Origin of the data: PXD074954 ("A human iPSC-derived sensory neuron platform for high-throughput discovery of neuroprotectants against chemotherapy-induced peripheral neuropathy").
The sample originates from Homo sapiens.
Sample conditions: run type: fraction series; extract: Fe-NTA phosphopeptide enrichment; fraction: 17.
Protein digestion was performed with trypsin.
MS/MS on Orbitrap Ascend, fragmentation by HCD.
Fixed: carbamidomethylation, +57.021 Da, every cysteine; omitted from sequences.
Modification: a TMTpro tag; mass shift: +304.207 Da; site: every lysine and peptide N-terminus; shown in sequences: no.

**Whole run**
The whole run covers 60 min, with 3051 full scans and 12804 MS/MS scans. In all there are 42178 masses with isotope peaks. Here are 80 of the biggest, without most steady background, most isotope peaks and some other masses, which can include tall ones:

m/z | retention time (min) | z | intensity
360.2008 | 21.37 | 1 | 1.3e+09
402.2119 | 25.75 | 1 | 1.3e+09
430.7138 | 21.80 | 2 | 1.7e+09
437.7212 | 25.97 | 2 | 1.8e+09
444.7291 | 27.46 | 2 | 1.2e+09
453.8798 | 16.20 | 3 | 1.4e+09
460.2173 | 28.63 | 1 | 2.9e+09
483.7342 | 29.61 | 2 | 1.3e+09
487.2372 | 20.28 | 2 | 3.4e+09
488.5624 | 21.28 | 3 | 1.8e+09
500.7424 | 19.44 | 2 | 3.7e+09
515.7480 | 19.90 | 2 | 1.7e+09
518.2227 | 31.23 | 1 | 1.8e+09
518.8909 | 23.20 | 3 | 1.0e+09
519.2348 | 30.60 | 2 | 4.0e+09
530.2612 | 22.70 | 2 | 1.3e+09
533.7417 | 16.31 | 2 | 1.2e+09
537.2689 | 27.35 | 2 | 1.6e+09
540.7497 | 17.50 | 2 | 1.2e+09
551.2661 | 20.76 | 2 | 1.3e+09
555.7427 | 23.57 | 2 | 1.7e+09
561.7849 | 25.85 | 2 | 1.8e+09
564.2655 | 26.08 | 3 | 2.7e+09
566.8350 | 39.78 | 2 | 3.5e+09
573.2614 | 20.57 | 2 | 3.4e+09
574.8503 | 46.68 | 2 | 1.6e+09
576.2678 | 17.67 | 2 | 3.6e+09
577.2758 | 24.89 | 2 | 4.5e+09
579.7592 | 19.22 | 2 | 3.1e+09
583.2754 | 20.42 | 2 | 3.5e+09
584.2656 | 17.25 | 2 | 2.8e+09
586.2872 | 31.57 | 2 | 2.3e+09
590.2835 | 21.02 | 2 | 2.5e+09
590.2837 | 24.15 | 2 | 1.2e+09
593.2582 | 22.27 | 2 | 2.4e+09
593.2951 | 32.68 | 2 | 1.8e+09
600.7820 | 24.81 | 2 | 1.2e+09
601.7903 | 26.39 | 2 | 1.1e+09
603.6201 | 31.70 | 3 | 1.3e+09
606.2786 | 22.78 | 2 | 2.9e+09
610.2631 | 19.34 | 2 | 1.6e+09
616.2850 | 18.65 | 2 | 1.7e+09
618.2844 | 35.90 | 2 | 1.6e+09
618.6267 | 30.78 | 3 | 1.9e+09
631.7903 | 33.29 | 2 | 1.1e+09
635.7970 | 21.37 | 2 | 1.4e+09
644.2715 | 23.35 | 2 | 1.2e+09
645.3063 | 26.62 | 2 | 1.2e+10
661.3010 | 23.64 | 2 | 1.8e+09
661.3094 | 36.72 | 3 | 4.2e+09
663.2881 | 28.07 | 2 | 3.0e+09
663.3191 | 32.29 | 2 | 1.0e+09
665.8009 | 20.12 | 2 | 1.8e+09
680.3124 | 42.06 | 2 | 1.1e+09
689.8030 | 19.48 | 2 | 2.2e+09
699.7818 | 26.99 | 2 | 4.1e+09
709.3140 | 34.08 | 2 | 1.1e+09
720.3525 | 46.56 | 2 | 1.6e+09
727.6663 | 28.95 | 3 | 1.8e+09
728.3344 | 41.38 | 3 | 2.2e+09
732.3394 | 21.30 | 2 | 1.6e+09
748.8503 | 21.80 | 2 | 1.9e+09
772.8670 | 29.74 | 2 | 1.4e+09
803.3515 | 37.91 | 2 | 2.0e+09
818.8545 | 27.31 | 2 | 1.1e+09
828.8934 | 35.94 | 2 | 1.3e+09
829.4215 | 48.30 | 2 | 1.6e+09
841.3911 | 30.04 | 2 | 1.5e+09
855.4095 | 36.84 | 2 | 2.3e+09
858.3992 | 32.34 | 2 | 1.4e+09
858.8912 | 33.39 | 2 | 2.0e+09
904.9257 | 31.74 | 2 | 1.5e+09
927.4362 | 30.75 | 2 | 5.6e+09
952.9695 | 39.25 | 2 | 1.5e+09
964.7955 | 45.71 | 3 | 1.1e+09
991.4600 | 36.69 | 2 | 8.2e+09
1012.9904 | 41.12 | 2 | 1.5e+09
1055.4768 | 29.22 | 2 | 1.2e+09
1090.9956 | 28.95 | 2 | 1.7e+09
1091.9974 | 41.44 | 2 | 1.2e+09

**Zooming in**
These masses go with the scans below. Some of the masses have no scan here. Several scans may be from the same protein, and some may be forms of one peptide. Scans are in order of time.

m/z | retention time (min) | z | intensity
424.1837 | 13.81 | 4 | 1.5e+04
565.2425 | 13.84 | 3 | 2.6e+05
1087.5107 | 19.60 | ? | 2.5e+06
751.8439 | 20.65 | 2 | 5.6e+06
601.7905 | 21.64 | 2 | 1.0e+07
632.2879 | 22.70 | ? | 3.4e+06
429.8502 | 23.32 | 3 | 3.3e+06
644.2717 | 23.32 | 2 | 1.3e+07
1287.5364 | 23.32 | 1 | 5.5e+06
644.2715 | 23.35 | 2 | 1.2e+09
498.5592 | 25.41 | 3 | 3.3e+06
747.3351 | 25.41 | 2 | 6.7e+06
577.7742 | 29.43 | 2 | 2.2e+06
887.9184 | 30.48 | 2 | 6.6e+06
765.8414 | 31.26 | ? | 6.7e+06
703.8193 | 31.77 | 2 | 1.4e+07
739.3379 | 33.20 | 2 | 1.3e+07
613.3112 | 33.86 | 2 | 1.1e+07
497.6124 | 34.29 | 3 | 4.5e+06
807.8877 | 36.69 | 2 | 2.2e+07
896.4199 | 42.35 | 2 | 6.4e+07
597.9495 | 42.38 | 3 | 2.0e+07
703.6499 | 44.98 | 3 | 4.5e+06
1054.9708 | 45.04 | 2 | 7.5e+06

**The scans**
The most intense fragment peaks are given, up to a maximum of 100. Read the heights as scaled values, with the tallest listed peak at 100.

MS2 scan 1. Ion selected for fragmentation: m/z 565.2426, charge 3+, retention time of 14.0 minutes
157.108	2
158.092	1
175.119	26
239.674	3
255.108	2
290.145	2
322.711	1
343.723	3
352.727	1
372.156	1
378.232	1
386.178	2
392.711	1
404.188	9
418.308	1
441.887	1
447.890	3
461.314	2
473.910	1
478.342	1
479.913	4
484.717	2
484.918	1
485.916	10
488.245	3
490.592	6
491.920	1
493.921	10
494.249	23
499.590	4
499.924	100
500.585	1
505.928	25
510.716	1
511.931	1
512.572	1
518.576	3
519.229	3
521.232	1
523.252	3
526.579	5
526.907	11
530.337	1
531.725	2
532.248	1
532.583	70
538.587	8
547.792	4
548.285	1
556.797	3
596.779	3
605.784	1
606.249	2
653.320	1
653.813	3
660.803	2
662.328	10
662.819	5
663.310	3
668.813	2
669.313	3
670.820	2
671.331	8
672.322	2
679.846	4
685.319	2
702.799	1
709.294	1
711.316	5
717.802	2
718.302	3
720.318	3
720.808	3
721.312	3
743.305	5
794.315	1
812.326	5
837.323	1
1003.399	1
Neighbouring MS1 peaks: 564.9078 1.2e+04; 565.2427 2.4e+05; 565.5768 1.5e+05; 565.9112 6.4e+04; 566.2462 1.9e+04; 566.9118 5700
Fragment assignments: 157.108: y1-H2O, 158.092: y1-NH3, 175.119: y1, 290.145: y2, 343.723: b3-H3PO4++, 372.156: y6++, 386.178: y3-H2O, 392.711: b3++, 404.188: y3, 461.314: b1, 484.717: y8-H3PO4++, 530.337: b2-H3PO4, 532.583: prec-H3PO4+++, 596.779: b7-H3PO4++, 606.249: y5, 711.316: b9-H3PO4++, 743.305: y6, 812.326: y7-H3PO4
Possible peptides:
1. RS[Phospho]RS[Phospho]HSDNDR [secure, 99%]
Source protein: Serine/arginine-rich splicing factor 10 (SRSF10, O75494)

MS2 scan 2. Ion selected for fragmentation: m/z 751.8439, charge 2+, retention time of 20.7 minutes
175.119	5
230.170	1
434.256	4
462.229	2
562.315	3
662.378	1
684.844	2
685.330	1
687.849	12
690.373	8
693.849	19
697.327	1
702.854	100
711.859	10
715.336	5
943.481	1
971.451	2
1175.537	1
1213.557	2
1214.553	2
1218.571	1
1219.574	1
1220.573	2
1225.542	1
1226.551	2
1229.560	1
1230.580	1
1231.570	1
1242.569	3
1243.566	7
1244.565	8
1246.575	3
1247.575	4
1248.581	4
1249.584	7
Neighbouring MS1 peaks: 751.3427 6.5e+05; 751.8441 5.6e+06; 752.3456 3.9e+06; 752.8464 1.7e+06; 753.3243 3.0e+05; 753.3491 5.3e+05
Fragment assignments: 175.119: y1, 434.256: b1, 462.229: y4, 562.315: b2, 662.378: a3, 690.373: b3, 702.854: prec-H3PO4++, 715.336: y7-H3PO4, 943.481: b6-H3PO4, 971.451: y9-H3PO4, 1230.580: b9-H3PO4
Possible peptides:
1. EQQPS[Phospho]SASER [uncertain, 50%]
2. EQQPSS[Phospho]ASER [uncertain, 50%]
The site of the modification is ambiguous.
Source protein: Nucleoprotein TPR (TPR, P12270)

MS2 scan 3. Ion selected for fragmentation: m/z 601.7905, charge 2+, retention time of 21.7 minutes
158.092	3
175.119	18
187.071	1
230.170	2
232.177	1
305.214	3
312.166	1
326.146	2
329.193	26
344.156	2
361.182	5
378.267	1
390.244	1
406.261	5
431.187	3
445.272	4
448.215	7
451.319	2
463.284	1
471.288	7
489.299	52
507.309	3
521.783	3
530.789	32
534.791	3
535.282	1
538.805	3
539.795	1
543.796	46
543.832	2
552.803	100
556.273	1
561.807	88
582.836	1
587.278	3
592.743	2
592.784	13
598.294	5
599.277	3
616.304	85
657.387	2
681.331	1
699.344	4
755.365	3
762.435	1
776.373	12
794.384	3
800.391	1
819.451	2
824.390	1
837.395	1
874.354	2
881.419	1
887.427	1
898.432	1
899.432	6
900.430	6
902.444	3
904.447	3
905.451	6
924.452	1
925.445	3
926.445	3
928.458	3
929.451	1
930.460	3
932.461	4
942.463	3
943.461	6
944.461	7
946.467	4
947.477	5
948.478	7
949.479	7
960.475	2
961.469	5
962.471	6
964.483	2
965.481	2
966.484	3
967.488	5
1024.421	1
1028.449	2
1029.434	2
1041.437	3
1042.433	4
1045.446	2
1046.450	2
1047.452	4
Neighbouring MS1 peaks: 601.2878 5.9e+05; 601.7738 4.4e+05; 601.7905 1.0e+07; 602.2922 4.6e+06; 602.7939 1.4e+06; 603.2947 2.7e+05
Fragment assignments: 158.092: y1-NH3, 175.119: y1, 187.071: internal-GE, 305.214: tag ion, 344.156: y3-NH3, 361.182: y3, 378.267: a1, 406.261: b1, 431.187: y4-NH3, 448.215: y4, 489.299: b2-H3PO4, 552.803: prec-H3PO4++, 587.278: b2, 592.784: prec-H2O++, 598.294: y6-H2O, 599.277: y6-NH3, 616.304: y6, 657.387: b4-H3PO4, 699.344: y7-H3PO4, 755.365: b4, 824.390: b5-H2O
Possible peptides:
1. TT[Phospho]PASGER [secure, 99%]
Source protein: Nucleoprotein TPR (TPR, P12270)

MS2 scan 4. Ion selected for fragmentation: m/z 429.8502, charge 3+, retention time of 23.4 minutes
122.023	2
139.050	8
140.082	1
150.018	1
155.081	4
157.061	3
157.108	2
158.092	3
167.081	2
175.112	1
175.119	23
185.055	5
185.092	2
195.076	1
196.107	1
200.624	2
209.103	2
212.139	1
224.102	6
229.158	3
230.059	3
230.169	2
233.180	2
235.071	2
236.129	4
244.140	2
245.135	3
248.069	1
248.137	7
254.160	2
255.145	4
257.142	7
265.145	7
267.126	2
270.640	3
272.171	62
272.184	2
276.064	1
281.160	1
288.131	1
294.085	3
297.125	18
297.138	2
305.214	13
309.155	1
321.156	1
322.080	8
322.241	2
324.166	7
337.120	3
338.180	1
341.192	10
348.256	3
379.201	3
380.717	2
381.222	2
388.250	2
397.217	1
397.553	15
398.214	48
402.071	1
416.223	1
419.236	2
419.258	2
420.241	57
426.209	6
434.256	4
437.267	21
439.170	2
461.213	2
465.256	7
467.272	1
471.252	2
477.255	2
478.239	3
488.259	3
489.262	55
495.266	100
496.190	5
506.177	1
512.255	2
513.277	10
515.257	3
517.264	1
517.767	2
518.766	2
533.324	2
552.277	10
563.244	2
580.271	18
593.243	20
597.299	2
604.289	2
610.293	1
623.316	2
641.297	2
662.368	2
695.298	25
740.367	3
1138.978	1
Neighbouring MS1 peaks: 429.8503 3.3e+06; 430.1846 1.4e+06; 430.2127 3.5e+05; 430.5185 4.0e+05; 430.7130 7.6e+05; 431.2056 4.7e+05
Fragment assignments: 155.081: internal-PG, 157.108: y1-H2O, 158.092: y1-NH3, 175.119: y1, 248.069: internal-CD-CO, 248.137: y5-H3PO4++, 254.160: y2-H2O, 255.145: y2-NH3, 272.171: y2, 276.064: internal-CD, 297.125: y5++, 305.214: tag ion, 322.080: internal-PGS[Phospho], 341.192: y3-H3PO4, 398.214: y4-H3PO4, 420.241: b1, 439.170: y3, 495.266: y5-H3PO4, 496.190: y4, 552.277: a2, 580.271: b2, 593.243: y5, 610.293: y6-H3PO4, 695.298: b3
Possible peptides:
1. DCDPGS[Phospho]PR [secure, 99%]
Source protein: Vigilin (HDLBP, Q00341)

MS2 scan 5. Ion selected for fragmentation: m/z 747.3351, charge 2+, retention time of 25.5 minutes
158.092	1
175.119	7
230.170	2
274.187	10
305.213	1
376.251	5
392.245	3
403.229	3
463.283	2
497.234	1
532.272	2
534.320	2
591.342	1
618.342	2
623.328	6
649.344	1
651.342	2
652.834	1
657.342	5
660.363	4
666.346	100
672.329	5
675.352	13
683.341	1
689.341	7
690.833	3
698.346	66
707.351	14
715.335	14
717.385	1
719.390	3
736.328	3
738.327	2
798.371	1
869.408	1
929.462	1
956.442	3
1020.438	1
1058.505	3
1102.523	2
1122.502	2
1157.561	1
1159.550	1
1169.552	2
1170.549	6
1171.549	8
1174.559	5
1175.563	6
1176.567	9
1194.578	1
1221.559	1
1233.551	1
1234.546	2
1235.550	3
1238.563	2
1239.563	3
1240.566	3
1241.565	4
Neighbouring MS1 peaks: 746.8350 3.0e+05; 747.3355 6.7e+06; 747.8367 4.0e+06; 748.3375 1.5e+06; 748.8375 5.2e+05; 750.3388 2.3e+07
Fragment assignments: 158.092: y1-NH3, 175.119: y1, 274.187: y2, 305.213: tag ion, 376.251: b1, 403.229: y3, 463.283: b2, 532.272: y4, 534.320: b3, 591.342: b4, 660.363: b5-H3PO4, 672.329: y6-CH4SO, 698.346: prec-H3PO4++, 715.335: prec-CH4SO++, 717.385: b6-H3PO4, 736.328: y6, 738.327: prec-H2O++, 1020.438: y10-H3PO4, 1122.502: b9-H3PO4
Possible peptides:
1. ASAGS[Phospho]GM[Oxidation]EEVR [secure, 99%]
Source protein: Transmembrane protein 47 (TMEM47, Q9BQJ4)

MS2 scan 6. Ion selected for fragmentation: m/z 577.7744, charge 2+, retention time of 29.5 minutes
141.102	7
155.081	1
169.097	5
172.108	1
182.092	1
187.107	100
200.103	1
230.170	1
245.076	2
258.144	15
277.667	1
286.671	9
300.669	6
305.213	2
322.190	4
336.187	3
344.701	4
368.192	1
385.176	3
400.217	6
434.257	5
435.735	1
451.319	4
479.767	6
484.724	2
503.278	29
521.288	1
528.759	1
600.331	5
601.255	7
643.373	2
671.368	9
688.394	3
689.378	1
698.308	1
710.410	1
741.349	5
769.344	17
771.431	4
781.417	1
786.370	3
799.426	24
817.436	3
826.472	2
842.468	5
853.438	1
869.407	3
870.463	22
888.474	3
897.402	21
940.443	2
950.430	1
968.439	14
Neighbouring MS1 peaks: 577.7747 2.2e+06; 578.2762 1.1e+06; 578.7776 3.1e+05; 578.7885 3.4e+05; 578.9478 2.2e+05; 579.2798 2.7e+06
Fragment assignments: 169.097: y2-H2O, 172.108: internal-AQ-CO, 187.107: y2, 200.103: internal-AQ, 258.144: y3, 305.213: tag ion, 368.192: y4-H2O, 434.257: b1, 503.278: b2-H3PO4, 600.331: b3-H3PO4, 601.255: b2, 671.368: b4-H3PO4, 698.308: b3, 741.349: a4, 769.344: b4, 799.426: b5-H3PO4, 869.407: a5, 870.463: b6-H3PO4, 897.402: b5, 940.443: a6, 950.430: b6-H2O, 968.439: b6
Possible peptides:
1. ES[Phospho]PAQAPA [secure, 99%]
Source protein: DDRGK domain-containing protein 1 (DDRGK1, Q96HY6)

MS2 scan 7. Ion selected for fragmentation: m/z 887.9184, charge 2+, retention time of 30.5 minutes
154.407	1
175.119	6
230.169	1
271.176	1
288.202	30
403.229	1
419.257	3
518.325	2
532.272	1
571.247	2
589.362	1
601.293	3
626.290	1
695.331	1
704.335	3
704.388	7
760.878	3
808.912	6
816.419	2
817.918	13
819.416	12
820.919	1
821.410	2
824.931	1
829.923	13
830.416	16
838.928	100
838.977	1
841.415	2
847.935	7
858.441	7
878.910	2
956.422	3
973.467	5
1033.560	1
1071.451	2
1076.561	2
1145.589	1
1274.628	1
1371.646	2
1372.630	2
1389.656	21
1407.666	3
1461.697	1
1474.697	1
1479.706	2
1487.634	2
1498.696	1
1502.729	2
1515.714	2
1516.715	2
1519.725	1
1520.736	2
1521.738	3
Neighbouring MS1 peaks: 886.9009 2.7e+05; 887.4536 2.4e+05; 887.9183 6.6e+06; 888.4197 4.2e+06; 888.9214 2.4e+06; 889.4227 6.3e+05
Fragment assignments: 175.119: y1, 271.176: y2-NH3, 288.202: y2, 403.229: y3, 419.257: b1, 518.325: b2, 532.272: y4, 589.362: b3, 601.293: y5-H3PO4, 695.331: b10-H3PO4++, 704.388: b4, 819.416: b5, 838.928: prec-H3PO4++, 858.441: y7-H3PO4, 878.910: prec-H2O++, 956.422: y7, 973.467: y8-H3PO4, 1071.451: y8, 1076.561: b7, 1145.589: b8-H3PO4, 1274.628: b9-H3PO4, 1389.656: b10-H3PO4, 1487.634: b10, 1502.729: b11-H3PO4
Possible peptides:
1. NVADDTRS[Phospho]EDLR [secure, 98%]
Source protein: Serine/arginine-rich splicing factor 10 (SRSF10, O75494)

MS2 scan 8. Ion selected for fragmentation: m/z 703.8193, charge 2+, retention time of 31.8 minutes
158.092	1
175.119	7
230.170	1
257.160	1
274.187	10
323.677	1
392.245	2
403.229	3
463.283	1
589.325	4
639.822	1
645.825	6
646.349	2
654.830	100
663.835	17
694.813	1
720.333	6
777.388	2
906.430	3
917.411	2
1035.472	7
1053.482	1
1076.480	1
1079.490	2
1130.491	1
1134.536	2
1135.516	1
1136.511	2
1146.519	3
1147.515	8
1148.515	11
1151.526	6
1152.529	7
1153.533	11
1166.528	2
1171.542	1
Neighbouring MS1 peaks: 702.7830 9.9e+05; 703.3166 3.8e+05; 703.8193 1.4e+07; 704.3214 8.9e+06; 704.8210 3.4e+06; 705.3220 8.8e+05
Compared with scan 5, the neutral mass is about 87.03 Da lighter. The peaks in common include scan 5's y1, y2 and y3.
Fragment assignments: 158.092: y1-NH3, 175.119: y1, 257.160: y2-NH3, 274.187: y2, 392.245: b1, 403.229: y3, 463.283: b2, 589.325: b4-H3PO4, 646.349: b5-H3PO4, 654.830: prec-H3PO4++, 694.813: prec-H2O++, 720.333: y6, 777.388: b6-H3PO4, 906.430: b7-H3PO4, 917.411: y9-H3PO4, 1035.472: b8-H3PO4, 1134.536: b9-H3PO4
Possible peptides:
1. SAGS[Phospho]GMEEVR [secure, 99%]
Source protein: Transmembrane protein 47 (TMEM47, Q9BQJ4)

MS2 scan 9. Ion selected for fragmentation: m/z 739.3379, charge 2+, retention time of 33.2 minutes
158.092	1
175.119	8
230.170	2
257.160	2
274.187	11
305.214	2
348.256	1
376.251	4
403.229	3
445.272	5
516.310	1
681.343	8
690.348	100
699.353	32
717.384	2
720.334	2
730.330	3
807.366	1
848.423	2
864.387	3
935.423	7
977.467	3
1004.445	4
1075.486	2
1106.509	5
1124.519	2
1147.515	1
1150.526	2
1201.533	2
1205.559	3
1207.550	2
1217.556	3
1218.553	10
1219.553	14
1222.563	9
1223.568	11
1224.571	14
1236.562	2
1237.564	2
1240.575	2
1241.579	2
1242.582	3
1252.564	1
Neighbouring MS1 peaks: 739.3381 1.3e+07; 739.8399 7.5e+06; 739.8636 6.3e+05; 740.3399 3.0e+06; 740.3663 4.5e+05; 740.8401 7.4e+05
Against scan 5, the neutral mass is about 15.99 Da lighter. Shared peaks include scan 5's b1, y1, y2 and y3. Moved by the same mass: that scan's y6 to 720.334.
Fragment assignments: 158.092: y1-NH3, 175.119: y1, 257.160: y2-NH3, 274.187: y2, 305.214: tag ion, 348.256: a1, 376.251: b1, 403.229: y3, 445.272: b2-H3PO4, 516.310: b3-H3PO4, 690.348: prec-H3PO4++, 717.384: b6-H3PO4, 720.334: y6, 730.330: prec-H2O++, 807.366: y7, 848.423: b7-H3PO4, 864.387: y8, 935.423: y9, 977.467: b8-H3PO4, 1004.445: y10-H3PO4, 1106.509: b9-H3PO4
Possible peptides:
1. AS[Phospho]AGSGMEEVR [secure, 99%]
Source protein: Transmembrane protein 47 (TMEM47, Q9BQJ4)

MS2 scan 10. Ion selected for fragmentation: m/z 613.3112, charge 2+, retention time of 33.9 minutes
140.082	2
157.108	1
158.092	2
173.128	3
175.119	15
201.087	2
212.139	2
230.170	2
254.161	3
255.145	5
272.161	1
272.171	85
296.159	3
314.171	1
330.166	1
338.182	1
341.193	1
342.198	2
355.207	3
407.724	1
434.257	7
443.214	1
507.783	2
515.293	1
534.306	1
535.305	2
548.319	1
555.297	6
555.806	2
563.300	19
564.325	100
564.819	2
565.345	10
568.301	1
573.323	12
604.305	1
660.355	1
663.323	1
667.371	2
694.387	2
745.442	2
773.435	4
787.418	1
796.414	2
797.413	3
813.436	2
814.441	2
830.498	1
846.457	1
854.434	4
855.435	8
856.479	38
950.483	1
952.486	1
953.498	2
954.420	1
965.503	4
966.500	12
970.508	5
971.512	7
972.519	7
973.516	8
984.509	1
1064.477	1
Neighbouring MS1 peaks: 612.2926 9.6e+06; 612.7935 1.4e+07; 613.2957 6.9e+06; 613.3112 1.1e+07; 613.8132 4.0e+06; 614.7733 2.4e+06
Fragment assignments: 157.108: y1-H2O, 158.092: y1-NH3, 175.119: y1, 254.161: y2-H2O, 255.145: y2-NH3, 272.171: y2, 355.207: y3-H3PO4, 434.257: b1, 535.305: a2, 563.300: b2, 564.325: prec-H3PO4++, 565.345: y5-H3PO4, 604.305: prec-H2O++, 660.355: b3, 663.323: y5, 694.387: y6-H3PO4, 745.442: a4, 773.435: b4, 856.479: b5-H3PO4
Possible peptides:
1. EEPLT[Phospho]PR [secure, 99%]
Source protein: Phosphatidylinositol 3,4,5-trisphosphate 5-phosphatase 2 (INPPL1, O15357)

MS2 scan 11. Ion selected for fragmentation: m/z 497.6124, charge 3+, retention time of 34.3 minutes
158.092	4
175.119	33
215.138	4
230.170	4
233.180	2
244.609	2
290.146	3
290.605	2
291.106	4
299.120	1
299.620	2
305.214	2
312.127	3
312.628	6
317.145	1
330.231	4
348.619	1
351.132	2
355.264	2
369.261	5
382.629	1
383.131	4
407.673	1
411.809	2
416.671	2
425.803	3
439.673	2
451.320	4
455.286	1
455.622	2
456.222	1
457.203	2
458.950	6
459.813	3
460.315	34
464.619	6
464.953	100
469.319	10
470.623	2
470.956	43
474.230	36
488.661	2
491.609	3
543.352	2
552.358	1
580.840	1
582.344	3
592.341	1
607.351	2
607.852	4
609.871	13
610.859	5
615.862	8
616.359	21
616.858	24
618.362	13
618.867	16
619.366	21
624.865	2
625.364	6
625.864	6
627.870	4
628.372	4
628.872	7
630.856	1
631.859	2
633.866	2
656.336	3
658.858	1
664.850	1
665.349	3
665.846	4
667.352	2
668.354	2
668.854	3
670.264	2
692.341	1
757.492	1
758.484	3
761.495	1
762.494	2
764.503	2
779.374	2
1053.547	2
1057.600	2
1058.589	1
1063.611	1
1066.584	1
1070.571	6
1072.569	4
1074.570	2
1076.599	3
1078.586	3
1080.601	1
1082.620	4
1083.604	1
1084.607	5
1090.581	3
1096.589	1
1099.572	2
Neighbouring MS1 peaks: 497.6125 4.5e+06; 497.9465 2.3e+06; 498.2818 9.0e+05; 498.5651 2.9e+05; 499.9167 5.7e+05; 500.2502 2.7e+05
Fragment assignments: 158.092: y1-NH3, 175.119: y1, 290.146: y2, 305.214: tag ion, 369.261: b1++, 425.803: b2++, 456.222: y4-H2O, 457.203: y4-NH3, 460.315: b3-H3PO4++, 464.953: prec-H3PO4+++, 474.230: y4, 491.609: prec-H2O+++, 552.358: b5-H3PO4++, 592.341: b5-H2O++, 609.871: b6-H3PO4++, 656.336: y6-H3PO4, 658.858: b6++
Possible peptides:
1. KLS[Phospho]PSDR [uncertain, 55%]
Source protein: Storkhead-box protein 2 (STOX2, Q9P2F5), if the peptide is right

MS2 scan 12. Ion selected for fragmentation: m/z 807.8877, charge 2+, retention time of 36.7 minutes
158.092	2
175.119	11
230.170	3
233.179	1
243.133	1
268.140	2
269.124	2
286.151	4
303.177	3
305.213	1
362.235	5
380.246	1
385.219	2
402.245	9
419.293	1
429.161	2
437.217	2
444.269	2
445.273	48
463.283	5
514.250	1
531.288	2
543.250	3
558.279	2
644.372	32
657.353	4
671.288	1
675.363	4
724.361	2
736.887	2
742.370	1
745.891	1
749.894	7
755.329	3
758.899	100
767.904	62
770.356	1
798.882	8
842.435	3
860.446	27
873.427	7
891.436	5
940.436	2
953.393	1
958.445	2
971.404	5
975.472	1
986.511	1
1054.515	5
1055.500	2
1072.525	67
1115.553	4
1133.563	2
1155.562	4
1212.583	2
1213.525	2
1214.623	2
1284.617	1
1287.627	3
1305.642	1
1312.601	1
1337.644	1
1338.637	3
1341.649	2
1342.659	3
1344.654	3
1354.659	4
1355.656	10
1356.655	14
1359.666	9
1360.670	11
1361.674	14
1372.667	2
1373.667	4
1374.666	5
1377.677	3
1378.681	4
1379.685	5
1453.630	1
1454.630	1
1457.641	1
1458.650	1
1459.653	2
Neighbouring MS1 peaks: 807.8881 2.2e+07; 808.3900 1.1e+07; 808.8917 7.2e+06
Fragment assignments: 158.092: y1-NH3, 175.119: y1, 243.133: internal-LE, 286.151: y2-NH3, 303.177: y2, 305.213: tag ion, 362.235: b1, 385.219: y3-NH3, 402.245: y3, 429.161: internal-PDTD, 445.273: b2-H3PO4, 531.288: y4, 543.250: b2, 644.372: y5, 657.353: b4-H3PO4, 671.288: internal-PDTDLE, 742.370: y6-NH3, 755.329: b4, 758.899: prec-H3PO4++, 798.882: prec-H2O++, 842.435: y7-H2O, 860.446: y7, 873.427: b6-H3PO4, 953.393: b6-H2O, 958.445: y8-NH3, 971.404: b6, 975.472: y8, 986.511: b7-H3PO4, 1054.515: y9-H2O, 1055.500: y9-NH3, 1072.525: y9, 1115.553: b8-H3PO4, 1155.562: y10-H3PO4, 1213.525: b8, 1214.623: b9-H3PO4, 1312.601: b9
Possible peptides:
1. GT[Phospho]PDTDLEVQR [secure, 99%]
Source protein: Ataxin-1-like (ATXN1L, P0C7T5)

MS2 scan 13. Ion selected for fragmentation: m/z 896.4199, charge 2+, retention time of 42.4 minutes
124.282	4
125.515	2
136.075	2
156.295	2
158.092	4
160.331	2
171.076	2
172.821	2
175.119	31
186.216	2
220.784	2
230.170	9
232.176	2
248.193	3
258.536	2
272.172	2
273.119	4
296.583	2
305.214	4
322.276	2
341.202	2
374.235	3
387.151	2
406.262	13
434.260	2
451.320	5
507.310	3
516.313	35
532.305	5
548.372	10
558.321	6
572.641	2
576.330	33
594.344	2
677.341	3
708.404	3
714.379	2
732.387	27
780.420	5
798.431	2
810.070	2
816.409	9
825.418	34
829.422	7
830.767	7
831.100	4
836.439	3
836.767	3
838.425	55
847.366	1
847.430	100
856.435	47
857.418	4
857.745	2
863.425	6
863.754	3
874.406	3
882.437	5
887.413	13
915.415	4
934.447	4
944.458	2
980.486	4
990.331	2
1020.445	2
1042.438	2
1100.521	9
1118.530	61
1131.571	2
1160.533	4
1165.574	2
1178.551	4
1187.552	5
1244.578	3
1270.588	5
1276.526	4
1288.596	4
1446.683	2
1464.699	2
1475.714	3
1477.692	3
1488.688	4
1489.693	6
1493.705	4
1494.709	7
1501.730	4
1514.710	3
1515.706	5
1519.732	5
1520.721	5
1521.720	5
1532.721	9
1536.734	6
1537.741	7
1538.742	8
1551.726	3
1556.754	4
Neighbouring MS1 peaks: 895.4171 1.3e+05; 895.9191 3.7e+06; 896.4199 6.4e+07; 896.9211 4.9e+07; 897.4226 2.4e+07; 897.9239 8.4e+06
Fragment assignments: 158.092: y1-NH3, 175.119: y1, 273.119: y2-NH3, 305.214: tag ion, 387.151: internal-PSSD, 406.262: b1, 507.310: b2, 516.313: y4, 576.330: b3-H3PO4, 714.379: y6-H2O, 732.387: y6, 887.413: prec-H2O++, 934.447: y8, 1042.438: b7-H2O, 1100.521: y10-H2O, 1118.530: y10, 1178.551: b9-H3PO4, 1187.552: y11-H3PO4, 1276.526: b9, 1288.596: y12-H3PO4, 1519.732: b12-H3PO4
Possible peptides:
1. TTS[Phospho]PSSDTDLLDR [probable, 95%]
Source protein: PHD finger protein 12 (PHF12, Q96QT6)

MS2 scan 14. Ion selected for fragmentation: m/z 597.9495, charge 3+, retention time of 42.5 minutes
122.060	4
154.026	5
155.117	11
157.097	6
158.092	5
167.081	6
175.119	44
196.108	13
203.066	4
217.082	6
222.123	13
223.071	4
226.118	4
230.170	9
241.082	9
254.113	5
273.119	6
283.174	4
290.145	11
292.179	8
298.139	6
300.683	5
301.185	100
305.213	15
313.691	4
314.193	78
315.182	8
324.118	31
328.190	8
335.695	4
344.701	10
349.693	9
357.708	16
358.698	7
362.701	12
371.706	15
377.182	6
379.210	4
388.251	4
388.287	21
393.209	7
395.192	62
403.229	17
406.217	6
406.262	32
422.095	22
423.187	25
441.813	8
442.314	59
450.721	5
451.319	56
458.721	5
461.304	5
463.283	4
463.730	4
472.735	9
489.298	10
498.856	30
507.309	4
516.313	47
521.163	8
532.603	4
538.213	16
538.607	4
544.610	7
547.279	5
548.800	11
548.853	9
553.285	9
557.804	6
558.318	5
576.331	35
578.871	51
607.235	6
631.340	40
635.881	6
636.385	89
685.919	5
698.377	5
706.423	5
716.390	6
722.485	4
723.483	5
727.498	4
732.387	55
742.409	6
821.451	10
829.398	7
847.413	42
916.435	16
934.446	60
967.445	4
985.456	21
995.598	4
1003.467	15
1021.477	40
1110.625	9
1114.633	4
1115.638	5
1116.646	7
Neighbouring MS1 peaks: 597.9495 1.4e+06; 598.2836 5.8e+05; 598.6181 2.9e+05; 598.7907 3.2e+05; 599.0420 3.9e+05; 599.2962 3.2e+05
The same neutral mass as scan 13, at another charge and at about the same time. Shared peaks include that scan's b1, b2, y1, y4, y6 and y8.
Fragment assignments: 158.092: y1-NH3, 175.119: y1, 273.119: y2-NH3, 290.145: y2, 305.213: tag ion, 403.229: y3, 406.262: b1, 458.721: y8-H2O++, 489.298: b2-H2O, 507.309: b2, 516.313: y4, 576.331: b3-H3PO4, 631.340: y5, 732.387: y6, 829.398: y7-H2O, 847.413: y7, 916.435: y8-H2O, 934.446: y8, 1003.467: y9-H2O, 1021.477: y9
Possible peptides:
1. TTS[Phospho]PSSDTDLLDR [secure, 98%]
Source protein: PHD finger protein 12 (PHF12, Q96QT6)

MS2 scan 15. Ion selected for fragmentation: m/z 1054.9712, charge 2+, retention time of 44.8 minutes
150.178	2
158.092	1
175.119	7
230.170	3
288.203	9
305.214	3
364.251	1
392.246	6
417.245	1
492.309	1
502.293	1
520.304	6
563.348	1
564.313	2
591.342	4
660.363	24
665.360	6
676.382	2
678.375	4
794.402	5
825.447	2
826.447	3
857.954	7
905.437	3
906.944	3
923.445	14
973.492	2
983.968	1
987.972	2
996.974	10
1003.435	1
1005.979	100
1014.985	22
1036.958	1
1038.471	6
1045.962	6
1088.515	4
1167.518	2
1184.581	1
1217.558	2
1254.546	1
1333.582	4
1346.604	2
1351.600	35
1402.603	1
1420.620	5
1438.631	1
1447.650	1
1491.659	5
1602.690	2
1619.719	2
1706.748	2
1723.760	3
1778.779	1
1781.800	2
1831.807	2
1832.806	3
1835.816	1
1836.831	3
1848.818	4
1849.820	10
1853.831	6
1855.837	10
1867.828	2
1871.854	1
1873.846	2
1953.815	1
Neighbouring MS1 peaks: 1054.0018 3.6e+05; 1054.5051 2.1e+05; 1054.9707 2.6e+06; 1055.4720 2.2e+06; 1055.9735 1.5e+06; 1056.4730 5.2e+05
Fragment assignments: 158.092: y1-NH3, 175.119: y1, 288.203: y2, 305.214: tag ion, 364.251: a1, 392.246: b1, 417.245: y3, 492.309: a2, 502.293: b2-H2O, 520.304: b2, 563.348: a3, 564.313: y4, 591.342: b3, 660.363: b4-H3PO4, 665.360: y5, 794.402: y6, 905.437: y7-H2O, 923.445: y7, 973.492: b7-H3PO4, 1005.979: prec-H3PO4++, 1038.471: y8, 1045.962: prec-H2O++, 1088.515: b8-H3PO4, 1167.518: y9, 1217.558: b9-H3PO4, 1254.546: y10, 1333.582: y11-H2O, 1346.604: b10-H3PO4, 1351.600: y11, 1420.620: y12-H3PO4, 1447.650: b11-H3PO4, 1491.659: y13-H3PO4, 1619.719: y14-H3PO4, 1723.760: b13-H3PO4, 1836.831: b14-H3PO4
Possible peptides:
1. SQAS[Phospho]PSEDEETFELR [secure, 99%]
Source protein: BTB/POZ domain-containing adapter for CUL3-mediated RhoA degradation protein 2 (TNFAIP1, Q13829)

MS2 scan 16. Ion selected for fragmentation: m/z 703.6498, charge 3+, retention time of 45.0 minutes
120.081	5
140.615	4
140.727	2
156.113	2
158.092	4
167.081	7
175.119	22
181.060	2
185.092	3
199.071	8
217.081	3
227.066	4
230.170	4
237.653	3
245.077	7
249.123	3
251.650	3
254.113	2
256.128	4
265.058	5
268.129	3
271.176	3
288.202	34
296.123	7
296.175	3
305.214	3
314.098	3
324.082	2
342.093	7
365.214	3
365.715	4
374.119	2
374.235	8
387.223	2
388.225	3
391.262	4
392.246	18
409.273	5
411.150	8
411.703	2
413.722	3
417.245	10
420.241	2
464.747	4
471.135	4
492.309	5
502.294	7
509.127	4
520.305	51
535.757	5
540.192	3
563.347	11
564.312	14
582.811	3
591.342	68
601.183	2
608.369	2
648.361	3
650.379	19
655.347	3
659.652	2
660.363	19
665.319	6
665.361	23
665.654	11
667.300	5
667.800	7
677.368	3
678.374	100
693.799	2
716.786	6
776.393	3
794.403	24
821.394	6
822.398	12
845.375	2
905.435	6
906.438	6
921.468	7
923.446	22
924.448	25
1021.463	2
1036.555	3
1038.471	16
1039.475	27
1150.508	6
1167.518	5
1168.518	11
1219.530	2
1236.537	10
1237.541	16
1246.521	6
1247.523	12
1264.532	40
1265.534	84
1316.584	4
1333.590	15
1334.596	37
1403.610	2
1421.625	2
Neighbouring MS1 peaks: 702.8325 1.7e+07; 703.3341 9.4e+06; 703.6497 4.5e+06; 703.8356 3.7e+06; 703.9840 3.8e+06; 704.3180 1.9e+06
The same neutral mass as scan 15, at another charge and at about the same time. A modification may sit on another residue here, which would move the fragments between the two sites. Recurring here: that scan's y2, y3, y4, y5, y6, y7, y8 and y9.
Fragment assignments: 120.081: imm. F, 158.092: y1-NH3, 167.081: internal-SP-H2O, 175.119: y1, 185.092: internal-SP, 217.081: internal-ED-CO, 227.066: internal-ED-H2O, 245.077: internal-ED, 249.123: internal-TF, 256.128: internal-ASP, 265.058: internal-PS[Phospho], 271.176: y2-NH3, 288.202: y2, 305.214: tag ion, 374.119: internal-EDE, 392.246: b1, 417.245: y3, 492.309: a2, 502.294: b2-H2O, 509.127: internal-PS[Phospho]ED, 520.305: b2, 563.347: a3, 564.312: y4, 591.342: b3, 650.379: a4, 660.363: b4-H2O, 665.361: y5, 667.300: y11-H3PO4++, 667.800: y11-H3PO4++ isotope, 678.374: b4, 776.393: y6-H2O, 794.403: y6, 905.435: y7-H2O, 906.438: y7-H2O isotope, 923.446: y7, 924.448: y7 isotope, 1038.471: y8, 1167.518: y9, 1236.537: y10-H3PO4, 1333.590: y11-H3PO4
Possible peptides:
1. SQASPS[Phospho]EDEETFELR [secure, 99%]
Source protein: BTB/POZ domain-containing adapter for CUL3-mediated RhoA degradation protein 2 (TNFAIP1, Q13829)

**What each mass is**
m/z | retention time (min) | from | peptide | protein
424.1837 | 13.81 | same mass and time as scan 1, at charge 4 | RS[Phospho]RS[Phospho]HSDNDR | SRSF10
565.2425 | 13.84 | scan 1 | RS[Phospho]RS[Phospho]HSDNDR | SRSF10
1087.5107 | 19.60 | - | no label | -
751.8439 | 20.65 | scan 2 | EQQPS[Phospho]SASER (site uncertain) | TPR
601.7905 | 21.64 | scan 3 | TT[Phospho]PASGER | TPR
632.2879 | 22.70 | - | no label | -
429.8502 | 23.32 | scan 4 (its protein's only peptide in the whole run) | DCDPGS[Phospho]PR | HDLBP (rests on one peptide)
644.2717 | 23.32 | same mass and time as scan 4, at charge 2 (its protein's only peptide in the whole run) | DCDPGS[Phospho]PR | HDLBP (rests on one peptide)
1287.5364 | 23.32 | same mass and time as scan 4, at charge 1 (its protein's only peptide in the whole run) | DCDPGS[Phospho]PR | HDLBP (rests on one peptide)
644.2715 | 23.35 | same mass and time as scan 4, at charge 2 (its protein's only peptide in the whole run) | DCDPGS[Phospho]PR | HDLBP (rests on one peptide)
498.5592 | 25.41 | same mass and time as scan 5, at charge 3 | ASAGS[Phospho]GM[Oxidation]EEVR | TMEM47
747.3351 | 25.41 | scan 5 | ASAGS[Phospho]GM[Oxidation]EEVR | TMEM47
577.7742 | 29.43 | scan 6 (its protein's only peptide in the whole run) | ES[Phospho]PAQAPA | DDRGK1 (rests on one peptide)
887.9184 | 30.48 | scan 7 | NVADDTRS[Phospho]EDLR | SRSF10
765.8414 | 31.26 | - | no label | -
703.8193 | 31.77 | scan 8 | SAGS[Phospho]GMEEVR | TMEM47
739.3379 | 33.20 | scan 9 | AS[Phospho]AGSGMEEVR | TMEM47
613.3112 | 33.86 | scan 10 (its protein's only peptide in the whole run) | EEPLT[Phospho]PR | INPPL1 (rests on one peptide)
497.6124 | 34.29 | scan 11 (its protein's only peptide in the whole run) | KLS[Phospho]PSDR (uncertain) | STOX2, if the peptide is right (rests on one peptide)
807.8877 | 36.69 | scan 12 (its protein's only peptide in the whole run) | GT[Phospho]PDTDLEVQR | ATXN1L (rests on one peptide)
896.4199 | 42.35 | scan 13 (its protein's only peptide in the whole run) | TTS[Phospho]PSSDTDLLDR | PHF12 (rests on one peptide)
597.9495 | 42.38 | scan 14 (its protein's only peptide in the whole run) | TTS[Phospho]PSSDTDLLDR | PHF12 (rests on one peptide)
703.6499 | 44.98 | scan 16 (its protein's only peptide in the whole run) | SQASPS[Phospho]EDEETFELR | TNFAIP1 (rests on one peptide)
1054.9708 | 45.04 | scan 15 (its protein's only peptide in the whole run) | SQAS[Phospho]PSEDEETFELR | TNFAIP1 (rests on one peptide)

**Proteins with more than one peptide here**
- Scans 1 and 7: 2 peptides of Serine/arginine-rich splicing factor 10 (SRSF10, O75494). These scans cover residues 16-27 and 155-164 of its 262 residues.
- Scans 2 and 3: 2 peptides of Nucleoprotein TPR (TPR, P12270). These scans cover residues 1649-1656 and 2056-2065 of its 2363 residues.
- Scans 5, 8 and 9: 2 peptides of Transmembrane protein 47 (TMEM47, Q9BQJ4). These scans cover residues 2-12 of its 181 residues.